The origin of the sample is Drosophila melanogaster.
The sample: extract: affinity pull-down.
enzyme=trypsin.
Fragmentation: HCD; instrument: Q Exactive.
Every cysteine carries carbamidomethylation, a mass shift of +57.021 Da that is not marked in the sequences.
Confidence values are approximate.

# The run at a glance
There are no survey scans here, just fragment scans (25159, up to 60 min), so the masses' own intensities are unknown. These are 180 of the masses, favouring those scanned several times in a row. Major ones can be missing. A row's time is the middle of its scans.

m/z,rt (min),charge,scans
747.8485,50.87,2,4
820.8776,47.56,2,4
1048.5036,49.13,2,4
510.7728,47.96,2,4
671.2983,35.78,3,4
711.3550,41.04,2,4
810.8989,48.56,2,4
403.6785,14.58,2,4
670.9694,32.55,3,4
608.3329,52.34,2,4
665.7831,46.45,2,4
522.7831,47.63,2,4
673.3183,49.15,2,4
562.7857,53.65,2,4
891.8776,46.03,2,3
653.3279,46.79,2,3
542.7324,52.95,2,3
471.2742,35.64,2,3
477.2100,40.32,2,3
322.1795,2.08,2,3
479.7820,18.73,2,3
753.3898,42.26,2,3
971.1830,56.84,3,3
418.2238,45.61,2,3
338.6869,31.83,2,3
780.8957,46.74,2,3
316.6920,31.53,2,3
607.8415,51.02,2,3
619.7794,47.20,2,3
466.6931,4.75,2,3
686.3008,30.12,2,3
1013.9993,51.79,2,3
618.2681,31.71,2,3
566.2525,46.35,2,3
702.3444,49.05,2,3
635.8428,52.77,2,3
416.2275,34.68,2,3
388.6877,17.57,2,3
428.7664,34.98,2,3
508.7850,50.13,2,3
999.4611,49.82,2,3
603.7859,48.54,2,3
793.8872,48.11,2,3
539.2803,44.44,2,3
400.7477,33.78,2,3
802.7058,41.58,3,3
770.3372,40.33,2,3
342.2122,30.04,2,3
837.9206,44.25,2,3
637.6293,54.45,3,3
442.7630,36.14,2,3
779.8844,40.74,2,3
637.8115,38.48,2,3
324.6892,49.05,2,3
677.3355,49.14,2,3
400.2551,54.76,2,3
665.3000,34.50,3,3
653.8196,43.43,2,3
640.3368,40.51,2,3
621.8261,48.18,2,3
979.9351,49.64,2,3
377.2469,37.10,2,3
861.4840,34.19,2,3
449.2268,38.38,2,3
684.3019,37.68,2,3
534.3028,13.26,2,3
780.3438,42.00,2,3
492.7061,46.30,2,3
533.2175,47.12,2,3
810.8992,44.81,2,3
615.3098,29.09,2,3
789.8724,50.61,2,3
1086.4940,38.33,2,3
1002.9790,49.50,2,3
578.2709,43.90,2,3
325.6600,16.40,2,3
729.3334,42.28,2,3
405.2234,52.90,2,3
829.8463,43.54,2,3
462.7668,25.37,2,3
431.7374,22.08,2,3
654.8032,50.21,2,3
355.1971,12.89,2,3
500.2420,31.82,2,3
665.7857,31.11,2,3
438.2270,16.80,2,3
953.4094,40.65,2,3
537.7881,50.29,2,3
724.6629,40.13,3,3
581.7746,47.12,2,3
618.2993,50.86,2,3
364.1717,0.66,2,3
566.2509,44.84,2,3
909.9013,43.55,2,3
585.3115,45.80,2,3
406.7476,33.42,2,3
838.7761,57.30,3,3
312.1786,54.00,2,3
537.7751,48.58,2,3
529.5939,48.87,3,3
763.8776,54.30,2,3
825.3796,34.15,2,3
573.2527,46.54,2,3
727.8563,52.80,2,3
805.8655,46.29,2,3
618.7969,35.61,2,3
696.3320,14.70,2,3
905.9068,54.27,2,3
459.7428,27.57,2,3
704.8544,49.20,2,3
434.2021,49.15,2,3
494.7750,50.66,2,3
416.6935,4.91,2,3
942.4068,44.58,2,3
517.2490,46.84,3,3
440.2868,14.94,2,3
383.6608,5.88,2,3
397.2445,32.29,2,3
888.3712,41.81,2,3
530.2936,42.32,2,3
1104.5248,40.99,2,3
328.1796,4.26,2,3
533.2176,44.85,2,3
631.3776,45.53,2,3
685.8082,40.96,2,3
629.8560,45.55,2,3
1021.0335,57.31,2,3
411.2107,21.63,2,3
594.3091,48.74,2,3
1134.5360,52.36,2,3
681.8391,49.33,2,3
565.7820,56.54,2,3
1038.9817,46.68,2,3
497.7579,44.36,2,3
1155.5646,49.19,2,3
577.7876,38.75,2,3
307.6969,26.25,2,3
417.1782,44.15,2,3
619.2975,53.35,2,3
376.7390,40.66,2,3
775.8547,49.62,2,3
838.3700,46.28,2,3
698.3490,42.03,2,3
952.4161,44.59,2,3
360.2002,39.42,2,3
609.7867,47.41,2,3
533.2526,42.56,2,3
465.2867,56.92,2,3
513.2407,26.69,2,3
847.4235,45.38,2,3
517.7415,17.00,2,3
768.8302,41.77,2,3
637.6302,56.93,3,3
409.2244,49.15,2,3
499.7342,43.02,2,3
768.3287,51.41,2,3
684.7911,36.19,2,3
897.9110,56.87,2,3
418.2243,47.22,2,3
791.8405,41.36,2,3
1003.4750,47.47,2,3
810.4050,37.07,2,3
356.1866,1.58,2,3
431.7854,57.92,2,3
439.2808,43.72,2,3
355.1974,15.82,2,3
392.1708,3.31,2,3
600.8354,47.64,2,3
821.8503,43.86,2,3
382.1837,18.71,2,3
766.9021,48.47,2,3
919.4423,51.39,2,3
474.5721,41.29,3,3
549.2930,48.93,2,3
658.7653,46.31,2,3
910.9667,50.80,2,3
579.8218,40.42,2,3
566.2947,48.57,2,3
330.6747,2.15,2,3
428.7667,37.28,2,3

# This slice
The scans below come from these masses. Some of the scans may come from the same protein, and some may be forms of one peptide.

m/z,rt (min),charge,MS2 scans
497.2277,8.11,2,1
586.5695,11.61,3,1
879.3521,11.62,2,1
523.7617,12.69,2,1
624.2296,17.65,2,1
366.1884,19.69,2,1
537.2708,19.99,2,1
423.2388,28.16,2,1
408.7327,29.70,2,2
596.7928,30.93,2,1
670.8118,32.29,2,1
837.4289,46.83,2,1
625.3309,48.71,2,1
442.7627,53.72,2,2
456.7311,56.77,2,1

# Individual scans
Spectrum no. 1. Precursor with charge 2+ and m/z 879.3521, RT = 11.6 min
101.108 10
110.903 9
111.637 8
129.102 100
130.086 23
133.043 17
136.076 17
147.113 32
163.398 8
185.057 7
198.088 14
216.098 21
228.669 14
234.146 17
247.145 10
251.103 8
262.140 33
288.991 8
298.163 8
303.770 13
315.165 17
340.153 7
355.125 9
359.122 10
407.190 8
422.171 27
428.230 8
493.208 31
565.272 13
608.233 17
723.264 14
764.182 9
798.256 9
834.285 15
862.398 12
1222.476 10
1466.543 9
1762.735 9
Ions assigned:
| m/z | ion |
|---|---|
| 101.108 | a1 |
| 129.102 | y1-18 |
| 130.086 | y1-17 |
| 133.043 | immonium C(cam) |
| 136.076 | immonium Y |
| 147.113 | y1 |
| 262.140 | y2 |
| 359.122 | internal-DEN |
| 407.190 | b3 |
| 422.171 | y3 |
| 493.208 | y4 |
| 608.233 | y5 |
| 723.264 | y6 |
| 834.285 | y7-17 |
| 1222.476 | y10 |
| 1466.543 | y12 |
First choice: KYDENQEQDDACDK, very strong, 99%

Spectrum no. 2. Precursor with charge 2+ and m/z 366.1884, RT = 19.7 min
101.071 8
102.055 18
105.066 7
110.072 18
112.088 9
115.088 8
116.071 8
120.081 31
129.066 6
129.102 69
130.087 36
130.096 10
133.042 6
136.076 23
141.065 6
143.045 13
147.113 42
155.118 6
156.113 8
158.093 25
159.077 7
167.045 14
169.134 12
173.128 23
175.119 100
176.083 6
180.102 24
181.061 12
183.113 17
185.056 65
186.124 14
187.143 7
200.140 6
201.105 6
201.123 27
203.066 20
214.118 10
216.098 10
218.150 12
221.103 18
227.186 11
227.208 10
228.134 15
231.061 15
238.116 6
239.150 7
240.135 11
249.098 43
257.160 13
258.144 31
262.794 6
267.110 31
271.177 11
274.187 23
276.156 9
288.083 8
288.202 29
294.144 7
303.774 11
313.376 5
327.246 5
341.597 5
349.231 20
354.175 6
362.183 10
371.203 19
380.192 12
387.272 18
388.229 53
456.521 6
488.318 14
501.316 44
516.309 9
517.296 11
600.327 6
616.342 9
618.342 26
Ions assigned:
| m/z | ion |
|---|---|
| 112.088 | immonium R-17 |
| 158.093 | y1-17 |
| 175.119 | y1 |
| 203.066 | a2 |
| 214.118 | internal-AAA |
| 231.061 | b2 |
| 371.203 | y4-17 |
| 388.229 | y4 |
| 501.316 | y5 |
| 616.342 | y6 |
First choice: DDLAAAR, moderate, 70%

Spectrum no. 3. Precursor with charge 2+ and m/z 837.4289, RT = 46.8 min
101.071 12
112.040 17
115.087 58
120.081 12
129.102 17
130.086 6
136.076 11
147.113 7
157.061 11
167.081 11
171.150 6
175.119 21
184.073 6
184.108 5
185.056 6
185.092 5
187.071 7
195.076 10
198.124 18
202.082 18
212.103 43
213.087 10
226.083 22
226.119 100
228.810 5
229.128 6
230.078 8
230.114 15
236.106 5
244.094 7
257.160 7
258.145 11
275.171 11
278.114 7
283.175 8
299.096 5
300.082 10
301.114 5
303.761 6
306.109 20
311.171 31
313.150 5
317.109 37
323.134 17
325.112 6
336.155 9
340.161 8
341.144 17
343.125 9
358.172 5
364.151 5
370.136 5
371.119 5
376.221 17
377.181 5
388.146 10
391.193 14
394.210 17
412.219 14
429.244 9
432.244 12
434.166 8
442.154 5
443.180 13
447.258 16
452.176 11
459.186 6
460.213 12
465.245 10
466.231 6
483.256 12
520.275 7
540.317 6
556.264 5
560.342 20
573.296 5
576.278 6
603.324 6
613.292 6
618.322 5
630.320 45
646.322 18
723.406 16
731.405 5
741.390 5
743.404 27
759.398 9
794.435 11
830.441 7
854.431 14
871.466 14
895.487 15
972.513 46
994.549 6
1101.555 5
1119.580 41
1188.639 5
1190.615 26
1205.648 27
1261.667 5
Ions assigned:
| m/z | ion |
|---|---|
| 101.071 | immonium Q |
| 129.102 | y1-18 |
| 130.086 | y1-17 |
| 136.076 | immonium Y |
| 147.113 | y1 |
| 226.083 | b2-18 |
| 244.094 | b2 |
| 257.160 | y2-18 |
| 258.145 | y2-17 |
| 275.171 | y2 |
| 311.171 | internal-PNV |
| 313.150 | a3 |
| 323.134 | b3-18 |
| 336.155 | internal-TAY |
| 340.161 | internal-NPQ |
| 341.144 | b3 |
| 376.221 | y3 |
| 412.219 | internal-PNVT |
| 429.244 | y4-18 |
| 447.258 | y4 |
| 452.176 | b4-17 |
| 483.256 | internal-PNVTA |
| 560.342 | y5 |
| 603.324 | y11^2 |
| 646.322 | internal-PNVTAY |
| 723.406 | y6 |
| 794.435 | y7 |
| 895.487 | y8 |
| 994.549 | y9 |
| 1188.639 | y11-17 |
| 1205.648 | y11 |
First choice: [Acetyl]-SNPQPNVTAYLATQK, very strong, 99%

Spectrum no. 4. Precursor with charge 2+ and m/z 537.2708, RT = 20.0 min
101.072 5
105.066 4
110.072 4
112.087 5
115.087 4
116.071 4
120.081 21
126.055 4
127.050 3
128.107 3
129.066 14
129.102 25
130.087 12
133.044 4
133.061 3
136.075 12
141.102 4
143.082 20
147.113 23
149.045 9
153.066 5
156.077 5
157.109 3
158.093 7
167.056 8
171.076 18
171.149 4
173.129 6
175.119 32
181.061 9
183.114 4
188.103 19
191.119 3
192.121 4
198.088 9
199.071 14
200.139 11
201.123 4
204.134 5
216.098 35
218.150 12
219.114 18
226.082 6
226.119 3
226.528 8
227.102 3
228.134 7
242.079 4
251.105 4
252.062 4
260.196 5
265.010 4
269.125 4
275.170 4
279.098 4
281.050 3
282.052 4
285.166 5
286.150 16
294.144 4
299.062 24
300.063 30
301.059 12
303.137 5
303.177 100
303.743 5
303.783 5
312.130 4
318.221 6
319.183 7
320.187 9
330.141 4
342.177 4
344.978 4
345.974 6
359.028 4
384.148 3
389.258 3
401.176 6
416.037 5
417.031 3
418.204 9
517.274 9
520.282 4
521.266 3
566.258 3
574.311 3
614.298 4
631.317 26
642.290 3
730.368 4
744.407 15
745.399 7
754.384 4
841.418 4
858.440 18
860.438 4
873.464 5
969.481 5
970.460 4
Ions assigned:
| m/z | ion |
|---|---|
| 101.072 | immonium Q |
| 112.087 | immonium R-17 |
| 157.109 | y1-18 |
| 158.093 | y1-17 |
| 175.119 | y1 |
| 188.103 | a2 |
| 198.088 | b2-18 |
| 199.071 | b2-17 |
| 216.098 | b2 |
| 285.166 | y2-18 |
| 286.150 | y2-17 |
| 303.177 | y2 |
| 312.130 | b3-18 |
| 330.141 | b3 |
| 342.177 | internal-NLN |
| 401.176 | y3-17 |
| 418.204 | y3 |
| 517.274 | y4 |
| 631.317 | y5 |
| 744.407 | y6 |
| 841.418 | y7-17 |
| 858.440 | y7 |
First choice: NTNLNVDQR, very strong, 99%

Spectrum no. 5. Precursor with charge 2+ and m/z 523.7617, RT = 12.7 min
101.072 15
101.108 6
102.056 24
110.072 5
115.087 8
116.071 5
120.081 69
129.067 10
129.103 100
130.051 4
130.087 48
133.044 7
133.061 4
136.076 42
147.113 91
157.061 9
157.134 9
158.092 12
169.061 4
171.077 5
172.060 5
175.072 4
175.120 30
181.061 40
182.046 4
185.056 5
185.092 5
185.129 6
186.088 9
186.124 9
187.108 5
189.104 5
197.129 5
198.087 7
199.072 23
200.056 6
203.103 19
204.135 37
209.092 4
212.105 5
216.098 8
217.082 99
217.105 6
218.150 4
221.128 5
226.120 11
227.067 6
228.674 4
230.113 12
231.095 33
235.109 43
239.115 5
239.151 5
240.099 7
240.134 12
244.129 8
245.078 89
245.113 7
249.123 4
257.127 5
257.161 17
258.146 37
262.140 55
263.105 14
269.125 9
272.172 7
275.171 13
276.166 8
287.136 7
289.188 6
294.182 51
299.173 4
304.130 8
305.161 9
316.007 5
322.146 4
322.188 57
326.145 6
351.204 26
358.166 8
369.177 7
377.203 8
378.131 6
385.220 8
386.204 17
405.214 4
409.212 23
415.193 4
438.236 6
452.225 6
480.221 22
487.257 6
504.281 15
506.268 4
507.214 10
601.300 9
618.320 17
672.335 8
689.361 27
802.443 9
Ions assigned:
| m/z | ion |
|---|---|
| 101.072 | immonium Q |
| 101.108 | immonium K |
| 102.056 | immonium E |
| 129.103 | y1-18 |
| 130.087 | y1-17 |
| 147.113 | y1 |
| 217.082 | a2 |
| 227.067 | b2-18 |
| 244.129 | y4-17^2 |
| 245.078 | b2 |
| 257.161 | y2-18 |
| 258.146 | y2-17 |
| 269.125 | internal-ANT-18 |
| 275.171 | y2 |
| 287.136 | internal-ANT |
| 299.173 | internal-LAN |
| 358.166 | b3 |
| 385.220 | y3-18 |
| 386.204 | y3-17 |
| 415.193 | internal-ANTQ |
| 487.257 | y4-17 |
| 504.281 | y4 |
| 601.300 | y5-17 |
| 618.320 | y5 |
| 672.335 | y6-17 |
| 689.361 | y6 |
| 802.443 | y7 |
First choice: DELANTQQK, very strong, 99%

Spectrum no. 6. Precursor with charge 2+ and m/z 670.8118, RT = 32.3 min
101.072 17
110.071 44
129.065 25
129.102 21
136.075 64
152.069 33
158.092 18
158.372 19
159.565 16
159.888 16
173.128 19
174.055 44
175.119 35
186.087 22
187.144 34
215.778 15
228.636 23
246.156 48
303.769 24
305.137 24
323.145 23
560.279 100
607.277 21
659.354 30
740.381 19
Ions assigned: none made
First choice: not identified

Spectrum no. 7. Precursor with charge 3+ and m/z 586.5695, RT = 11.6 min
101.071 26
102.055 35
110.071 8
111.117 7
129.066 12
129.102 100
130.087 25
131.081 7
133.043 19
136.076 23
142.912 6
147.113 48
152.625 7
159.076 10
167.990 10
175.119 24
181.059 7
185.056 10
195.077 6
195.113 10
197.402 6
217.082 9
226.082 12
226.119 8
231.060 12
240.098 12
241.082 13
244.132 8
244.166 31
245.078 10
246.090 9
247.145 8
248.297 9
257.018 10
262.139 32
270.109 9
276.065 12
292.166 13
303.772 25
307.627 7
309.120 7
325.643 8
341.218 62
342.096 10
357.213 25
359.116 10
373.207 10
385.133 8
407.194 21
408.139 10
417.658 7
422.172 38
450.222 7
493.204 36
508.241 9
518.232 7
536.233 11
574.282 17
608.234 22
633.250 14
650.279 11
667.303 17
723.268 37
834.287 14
The same neutral mass as scan 1, in a different charge state and at about the same time. Shared peaks include that scan's b3, y1, y2, y3, y4, y5 and y6.
Ions assigned:
| m/z | ion |
|---|---|
| 101.071 | immonium Q |
| 102.055 | immonium E |
| 129.102 | y1-18 |
| 130.087 | y1-17 |
| 133.043 | immonium C(cam) |
| 136.076 | immonium Y |
| 147.113 | y1 |
| 244.132 | y2-18 |
| 262.139 | y2 |
| 292.166 | b2 |
| 325.643 | b5^2 |
| 407.194 | b3 |
| 408.139 | internal-YDE |
| 417.658 | y7-17^2 |
| 422.172 | y3 |
| 493.204 | y4 |
| 508.241 | a4 |
| 536.233 | b4 |
| 608.234 | y5 |
| 633.250 | b10^2 |
| 650.279 | b5 |
| 723.268 | y6 |
| 834.287 | y7-17 |
First choice: KYDENQEQDDACDK, very strong, 99%

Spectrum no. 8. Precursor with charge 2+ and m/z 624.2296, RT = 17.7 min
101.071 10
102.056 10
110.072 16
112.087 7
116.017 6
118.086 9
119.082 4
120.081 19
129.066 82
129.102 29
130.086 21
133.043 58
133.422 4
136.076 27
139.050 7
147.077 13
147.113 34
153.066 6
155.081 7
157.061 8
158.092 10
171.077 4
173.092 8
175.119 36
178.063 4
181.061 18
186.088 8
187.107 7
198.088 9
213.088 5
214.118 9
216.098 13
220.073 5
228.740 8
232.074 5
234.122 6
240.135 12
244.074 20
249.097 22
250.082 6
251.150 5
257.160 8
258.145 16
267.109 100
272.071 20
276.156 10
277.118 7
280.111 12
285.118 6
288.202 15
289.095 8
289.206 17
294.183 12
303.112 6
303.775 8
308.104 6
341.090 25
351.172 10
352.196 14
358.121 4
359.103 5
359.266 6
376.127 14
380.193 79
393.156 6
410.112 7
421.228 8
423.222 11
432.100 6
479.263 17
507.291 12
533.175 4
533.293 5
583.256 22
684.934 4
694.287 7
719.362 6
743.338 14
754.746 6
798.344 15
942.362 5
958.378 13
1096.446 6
Ions assigned:
| m/z | ion |
|---|---|
| 101.071 | immonium Q |
| 102.056 | a1 |
| 120.081 | immonium F |
| 129.102 | y1-18 |
| 130.086 | y1-17 |
| 133.043 | immonium C(cam) |
| 147.113 | y1 |
| 258.145 | y2-18 |
| 272.071 | b2-18 |
| 276.156 | y2 |
| 423.222 | y3 |
| 432.100 | b3-18 |
| 583.256 | y4 |
| 694.287 | y5-17 |
| 798.344 | y6 |
| 958.378 | y7 |
First choice: ECCSQCFEK, strong, 95%

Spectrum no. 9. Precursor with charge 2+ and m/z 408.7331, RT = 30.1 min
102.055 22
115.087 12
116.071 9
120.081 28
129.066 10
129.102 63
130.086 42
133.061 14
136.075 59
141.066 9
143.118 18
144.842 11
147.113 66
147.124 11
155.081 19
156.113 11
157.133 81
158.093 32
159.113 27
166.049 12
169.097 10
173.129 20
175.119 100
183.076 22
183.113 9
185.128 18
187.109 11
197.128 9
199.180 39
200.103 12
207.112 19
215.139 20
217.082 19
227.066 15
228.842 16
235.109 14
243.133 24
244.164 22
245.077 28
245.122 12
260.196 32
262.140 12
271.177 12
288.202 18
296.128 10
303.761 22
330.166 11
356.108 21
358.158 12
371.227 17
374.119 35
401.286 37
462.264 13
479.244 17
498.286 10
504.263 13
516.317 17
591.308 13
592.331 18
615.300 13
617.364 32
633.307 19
Ions assigned:
| m/z | ion |
|---|---|
| 158.093 | y1-17 |
| 175.119 | y1 |
| 183.076 | b2-17 |
| 200.103 | b2 |
| 271.177 | y2-17 |
| 288.202 | y2 |
| 330.166 | internal-TDL |
| 401.286 | y3 |
| 516.317 | y4 |
| 617.364 | y5 |
First choice: AQTDLLR, very strong, 98%

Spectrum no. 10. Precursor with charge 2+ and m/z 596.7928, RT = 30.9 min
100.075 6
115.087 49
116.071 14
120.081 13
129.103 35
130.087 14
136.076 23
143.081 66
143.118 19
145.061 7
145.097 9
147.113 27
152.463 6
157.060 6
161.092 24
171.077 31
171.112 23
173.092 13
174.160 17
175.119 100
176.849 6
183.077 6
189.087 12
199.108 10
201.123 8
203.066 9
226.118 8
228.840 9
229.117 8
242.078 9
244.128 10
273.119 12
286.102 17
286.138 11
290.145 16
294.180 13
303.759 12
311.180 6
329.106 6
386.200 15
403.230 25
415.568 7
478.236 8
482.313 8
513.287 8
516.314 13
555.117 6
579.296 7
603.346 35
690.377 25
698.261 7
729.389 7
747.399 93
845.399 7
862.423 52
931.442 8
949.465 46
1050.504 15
Ions assigned:
| m/z | ion |
|---|---|
| 115.087 | a2 |
| 143.081 | b2 |
| 145.061 | internal-GS |
| 145.097 | internal-AT-28 |
| 161.092 | internal-TS-28 |
| 171.077 | internal-TS-18 |
| 173.092 | internal-AT |
| 175.119 | y1 |
| 189.087 | internal-TS |
| 201.123 | internal-SI |
| 203.066 | internal-SD |
| 226.118 | b3-18 |
| 229.117 | internal-LD |
| 244.128 | b3 |
| 273.119 | y2-17 |
| 290.145 | y2 |
| 386.200 | y3-17 |
| 403.230 | y3 |
| 516.314 | y4 |
| 603.346 | y5 |
| 690.377 | y6 |
| 729.389 | y7-18 |
| 747.399 | y7 |
| 845.399 | y8-17 |
| 862.423 | y8 |
| 931.442 | y9-18 |
| 949.465 | y9 |
| 1050.504 | y10 |
First choice: AATSDGSSILDR, very strong, 99%

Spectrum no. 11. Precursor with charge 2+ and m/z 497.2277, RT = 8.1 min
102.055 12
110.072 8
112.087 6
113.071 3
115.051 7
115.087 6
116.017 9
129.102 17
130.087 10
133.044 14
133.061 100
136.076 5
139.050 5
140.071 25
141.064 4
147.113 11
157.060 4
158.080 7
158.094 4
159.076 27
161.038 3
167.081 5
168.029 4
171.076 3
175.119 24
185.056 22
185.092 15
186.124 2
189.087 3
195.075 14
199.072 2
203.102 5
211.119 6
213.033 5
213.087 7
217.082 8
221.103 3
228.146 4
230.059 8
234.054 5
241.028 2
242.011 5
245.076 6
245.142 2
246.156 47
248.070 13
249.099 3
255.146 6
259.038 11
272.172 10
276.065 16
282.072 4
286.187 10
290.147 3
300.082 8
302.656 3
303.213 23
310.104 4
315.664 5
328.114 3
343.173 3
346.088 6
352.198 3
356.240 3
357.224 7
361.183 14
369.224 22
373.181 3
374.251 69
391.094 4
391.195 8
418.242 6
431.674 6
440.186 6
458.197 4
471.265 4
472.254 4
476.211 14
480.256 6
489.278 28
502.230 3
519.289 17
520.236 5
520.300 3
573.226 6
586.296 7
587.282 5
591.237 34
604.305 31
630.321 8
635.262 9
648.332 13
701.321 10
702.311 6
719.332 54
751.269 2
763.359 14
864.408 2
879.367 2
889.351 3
Ions assigned:
| m/z | ion |
|---|---|
| 102.055 | a1 |
| 112.087 | immonium R-17 |
| 129.102 | y1-18 |
| 130.087 | y1-17 |
| 147.113 | y1 |
| 203.102 | a2 |
| 213.087 | b2-18 |
| 286.187 | y2-17 |
| 303.213 | y2 |
| 315.664 | y5-18^2 |
| 328.114 | b3-18 |
| 373.181 | y6-18^2 |
| 418.242 | y3 |
| 519.289 | y4 |
| 630.321 | y5-18 |
| 648.332 | y5 |
| 763.359 | y6 |
| 864.408 | y7 |
First choice: ETDETDRK, strong, 90%

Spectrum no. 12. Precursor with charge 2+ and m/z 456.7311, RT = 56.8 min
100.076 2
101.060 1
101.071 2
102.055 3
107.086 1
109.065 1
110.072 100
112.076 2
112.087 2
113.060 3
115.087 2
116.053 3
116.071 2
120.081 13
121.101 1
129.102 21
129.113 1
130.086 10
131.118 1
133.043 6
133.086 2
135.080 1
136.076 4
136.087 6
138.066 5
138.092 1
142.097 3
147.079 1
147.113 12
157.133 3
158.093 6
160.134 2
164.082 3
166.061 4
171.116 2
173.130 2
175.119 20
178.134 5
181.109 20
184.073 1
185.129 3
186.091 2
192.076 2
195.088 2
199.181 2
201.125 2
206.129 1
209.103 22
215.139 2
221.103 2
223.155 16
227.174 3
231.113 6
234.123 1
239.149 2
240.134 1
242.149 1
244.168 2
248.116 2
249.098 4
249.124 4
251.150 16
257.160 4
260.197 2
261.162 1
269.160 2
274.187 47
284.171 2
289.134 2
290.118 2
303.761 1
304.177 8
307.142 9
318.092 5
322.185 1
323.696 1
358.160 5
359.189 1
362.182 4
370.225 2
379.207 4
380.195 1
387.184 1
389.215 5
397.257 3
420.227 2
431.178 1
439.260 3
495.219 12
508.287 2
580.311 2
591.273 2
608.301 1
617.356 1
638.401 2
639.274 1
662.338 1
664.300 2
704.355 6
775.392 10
Ions assigned:
| m/z | ion |
|---|---|
| 110.072 | immonium H |
| 112.087 | immonium R-17 |
| 129.113 | immonium R |
| 157.133 | internal-AL-28 |
| 158.093 | y1-17 |
| 173.130 | internal-LS-28 |
| 175.119 | y1 |
| 181.109 | a2 |
| 185.129 | internal-AL |
| 201.125 | internal-LS |
| 209.103 | b2 |
| 257.160 | y2-17 |
| 274.187 | y2 |
| 304.177 | b3-18 |
| 318.092 | internal-SDD |
| 322.185 | b3 |
| 389.215 | y3 |
| 431.178 | internal-LSDD |
| 591.273 | y5 |
| 639.274 | b6 |
| 704.355 | y6 |
| 775.392 | y7 |
First choice: HALSDDVR, very strong, 99%
Likely co-fragmented peptide: HLEDICK, 2+, precursor 457.72. Ions: y1 147.113, b2 251.150, y2 307.142, b3 380.195, y3 420.227, b4 495.219, b5 608.301, y5 664.300

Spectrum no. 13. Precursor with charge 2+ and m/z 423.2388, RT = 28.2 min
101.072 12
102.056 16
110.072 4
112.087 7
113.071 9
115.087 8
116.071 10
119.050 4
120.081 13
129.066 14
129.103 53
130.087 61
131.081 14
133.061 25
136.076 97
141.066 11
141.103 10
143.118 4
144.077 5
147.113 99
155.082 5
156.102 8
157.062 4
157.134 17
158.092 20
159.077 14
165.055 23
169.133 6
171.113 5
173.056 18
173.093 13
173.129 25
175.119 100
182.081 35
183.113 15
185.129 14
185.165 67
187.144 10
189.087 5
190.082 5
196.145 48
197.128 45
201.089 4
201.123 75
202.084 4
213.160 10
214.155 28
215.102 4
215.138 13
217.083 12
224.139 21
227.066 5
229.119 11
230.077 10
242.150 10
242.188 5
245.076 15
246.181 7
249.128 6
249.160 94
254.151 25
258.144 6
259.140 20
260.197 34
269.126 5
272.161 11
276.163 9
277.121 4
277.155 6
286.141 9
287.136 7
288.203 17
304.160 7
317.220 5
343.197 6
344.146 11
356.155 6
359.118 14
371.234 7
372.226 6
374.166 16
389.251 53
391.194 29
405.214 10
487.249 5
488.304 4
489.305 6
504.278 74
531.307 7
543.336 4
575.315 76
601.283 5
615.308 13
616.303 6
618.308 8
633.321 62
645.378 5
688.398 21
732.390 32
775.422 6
Ions assigned:
| m/z | ion |
|---|---|
| 102.056 | immonium E |
| 112.087 | immonium R-17 |
| 158.092 | y1-17 |
| 175.119 | y1 |
| 185.165 | a2 |
| 213.160 | b2 |
| 259.140 | y2-17 |
| 276.163 | y2 |
| 344.146 | internal-VED |
| 372.226 | y3-17 |
| 389.251 | y3 |
| 487.249 | y4-17 |
| 504.278 | y4 |
| 615.308 | y5-18 |
| 633.321 | y5 |
| 732.390 | y6 |
First choice: IVEDLTR, very strong, 98%

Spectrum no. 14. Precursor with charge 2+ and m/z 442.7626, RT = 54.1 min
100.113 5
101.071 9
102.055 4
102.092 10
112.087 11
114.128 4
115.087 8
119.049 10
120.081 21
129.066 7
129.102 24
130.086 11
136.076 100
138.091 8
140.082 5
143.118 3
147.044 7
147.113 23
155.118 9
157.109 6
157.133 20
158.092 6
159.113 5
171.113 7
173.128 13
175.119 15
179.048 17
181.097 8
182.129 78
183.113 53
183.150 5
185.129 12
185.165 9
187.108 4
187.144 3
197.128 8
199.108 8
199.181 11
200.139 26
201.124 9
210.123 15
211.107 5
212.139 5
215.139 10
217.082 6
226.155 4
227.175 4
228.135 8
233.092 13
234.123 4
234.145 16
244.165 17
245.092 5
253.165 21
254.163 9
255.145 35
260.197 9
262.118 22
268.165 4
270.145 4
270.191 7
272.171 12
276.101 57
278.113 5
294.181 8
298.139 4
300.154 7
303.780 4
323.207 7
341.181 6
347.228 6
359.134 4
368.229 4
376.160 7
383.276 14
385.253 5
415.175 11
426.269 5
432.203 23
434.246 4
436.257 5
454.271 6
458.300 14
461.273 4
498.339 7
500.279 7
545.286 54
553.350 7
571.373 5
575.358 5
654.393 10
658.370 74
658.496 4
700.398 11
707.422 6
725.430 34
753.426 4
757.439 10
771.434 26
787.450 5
Ions assigned:
| m/z | ion |
|---|---|
| 102.055 | immonium E |
| 112.087 | immonium R-17 |
| 157.109 | y1-18 |
| 158.092 | y1-17 |
| 173.128 | a2 |
| 175.119 | y1 |
| 183.113 | b2-18 |
| 201.124 | b2 |
| 254.163 | y2-18 |
| 255.145 | y2-17 |
| 272.171 | y2 |
| 368.229 | y3-17 |
| 385.253 | y3 |
| 434.246 | precursor-17^2 |
| 498.339 | y4 |
| 753.426 | y7-18 |
| 771.434 | y7 |
First choice: LSGEIIPR, very strong, 99%

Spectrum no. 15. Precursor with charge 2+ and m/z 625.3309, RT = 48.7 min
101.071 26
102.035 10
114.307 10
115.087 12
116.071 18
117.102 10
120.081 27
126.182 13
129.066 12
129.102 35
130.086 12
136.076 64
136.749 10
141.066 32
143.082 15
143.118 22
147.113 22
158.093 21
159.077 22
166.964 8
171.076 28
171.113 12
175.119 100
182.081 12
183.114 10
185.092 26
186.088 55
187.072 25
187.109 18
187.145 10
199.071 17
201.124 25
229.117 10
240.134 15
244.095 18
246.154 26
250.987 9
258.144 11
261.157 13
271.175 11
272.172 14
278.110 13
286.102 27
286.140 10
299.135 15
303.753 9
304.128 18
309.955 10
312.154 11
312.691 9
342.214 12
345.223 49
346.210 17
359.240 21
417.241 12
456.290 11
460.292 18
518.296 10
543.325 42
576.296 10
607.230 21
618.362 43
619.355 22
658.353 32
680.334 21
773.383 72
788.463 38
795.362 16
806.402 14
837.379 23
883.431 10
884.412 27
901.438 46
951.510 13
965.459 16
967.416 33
Ions assigned:
| m/z | ion |
|---|---|
| 136.076 | immonium Y |
| 158.093 | y1-17 |
| 175.119 | y1 |
| 185.092 | b2 |
| 240.134 | internal-GIS-18 |
| 258.144 | internal-GIS |
| 271.175 | y2-17 |
| 299.135 | b3 |
| 342.214 | y3-17 |
| 359.240 | y3 |
| 618.362 | y6 |
| 788.463 | y8 |
First choice: [Acetyl]-AANYGISTAALR, very strong, 99%

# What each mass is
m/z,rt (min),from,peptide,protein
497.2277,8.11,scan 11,ETDETDRK,mPges2
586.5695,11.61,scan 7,KYDENQEQDDACDK,Klc
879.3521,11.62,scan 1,KYDENQEQDDACDK,Klc
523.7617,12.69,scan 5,DELANTQQK,Klc
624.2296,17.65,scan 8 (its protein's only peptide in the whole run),ECCSQCFEK,ric8a (rests on one peptide)
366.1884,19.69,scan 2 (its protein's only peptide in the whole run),DDLAAAR (uncertain),"alpha-Cat, if the peptide is right (rests on one peptide)"
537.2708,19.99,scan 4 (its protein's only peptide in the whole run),NTNLNVDQR,Ufl1 (rests on one peptide)
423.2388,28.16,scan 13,IVEDLTR,pic
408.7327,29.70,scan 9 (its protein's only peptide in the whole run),AQTDLLR,Stat92E (rests on one peptide)
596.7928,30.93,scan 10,AATSDGSSILDR,CSN4
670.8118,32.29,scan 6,no label,-
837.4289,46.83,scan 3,[Acetyl]-SNPQPNVTAYLATQK,Rpn9
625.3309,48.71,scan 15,[Acetyl]-AANYGISTAALR,CSN4
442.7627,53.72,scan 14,LSGEIIPR,pic
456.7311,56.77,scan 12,HALSDDVR,mPges2

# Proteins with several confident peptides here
- Scans 1, 5 and 7: 2 peptides of Kinesin light chain (Klc, P46824). These scans cover residues 97-105 and 131-144 of its 508 residues.
- Scans 10 and 15: 2 peptides of COP9 signalosome complex subunit 4 (CSN4, Q9V345). These scans cover residues 2-13 and 298-309 of its 407 residues.
- Scans 11 and 12: 2 peptides of Su(P) protein (mPges2, O77287). These scans cover residues 249-256 and 324-331 of its 419 residues.
- Scans 13 and 14: 2 peptides of DNA damage-binding protein 1 (pic, Q9XYZ5). These scans cover residues 581-588 and 1132-1138 of its 1140 residues.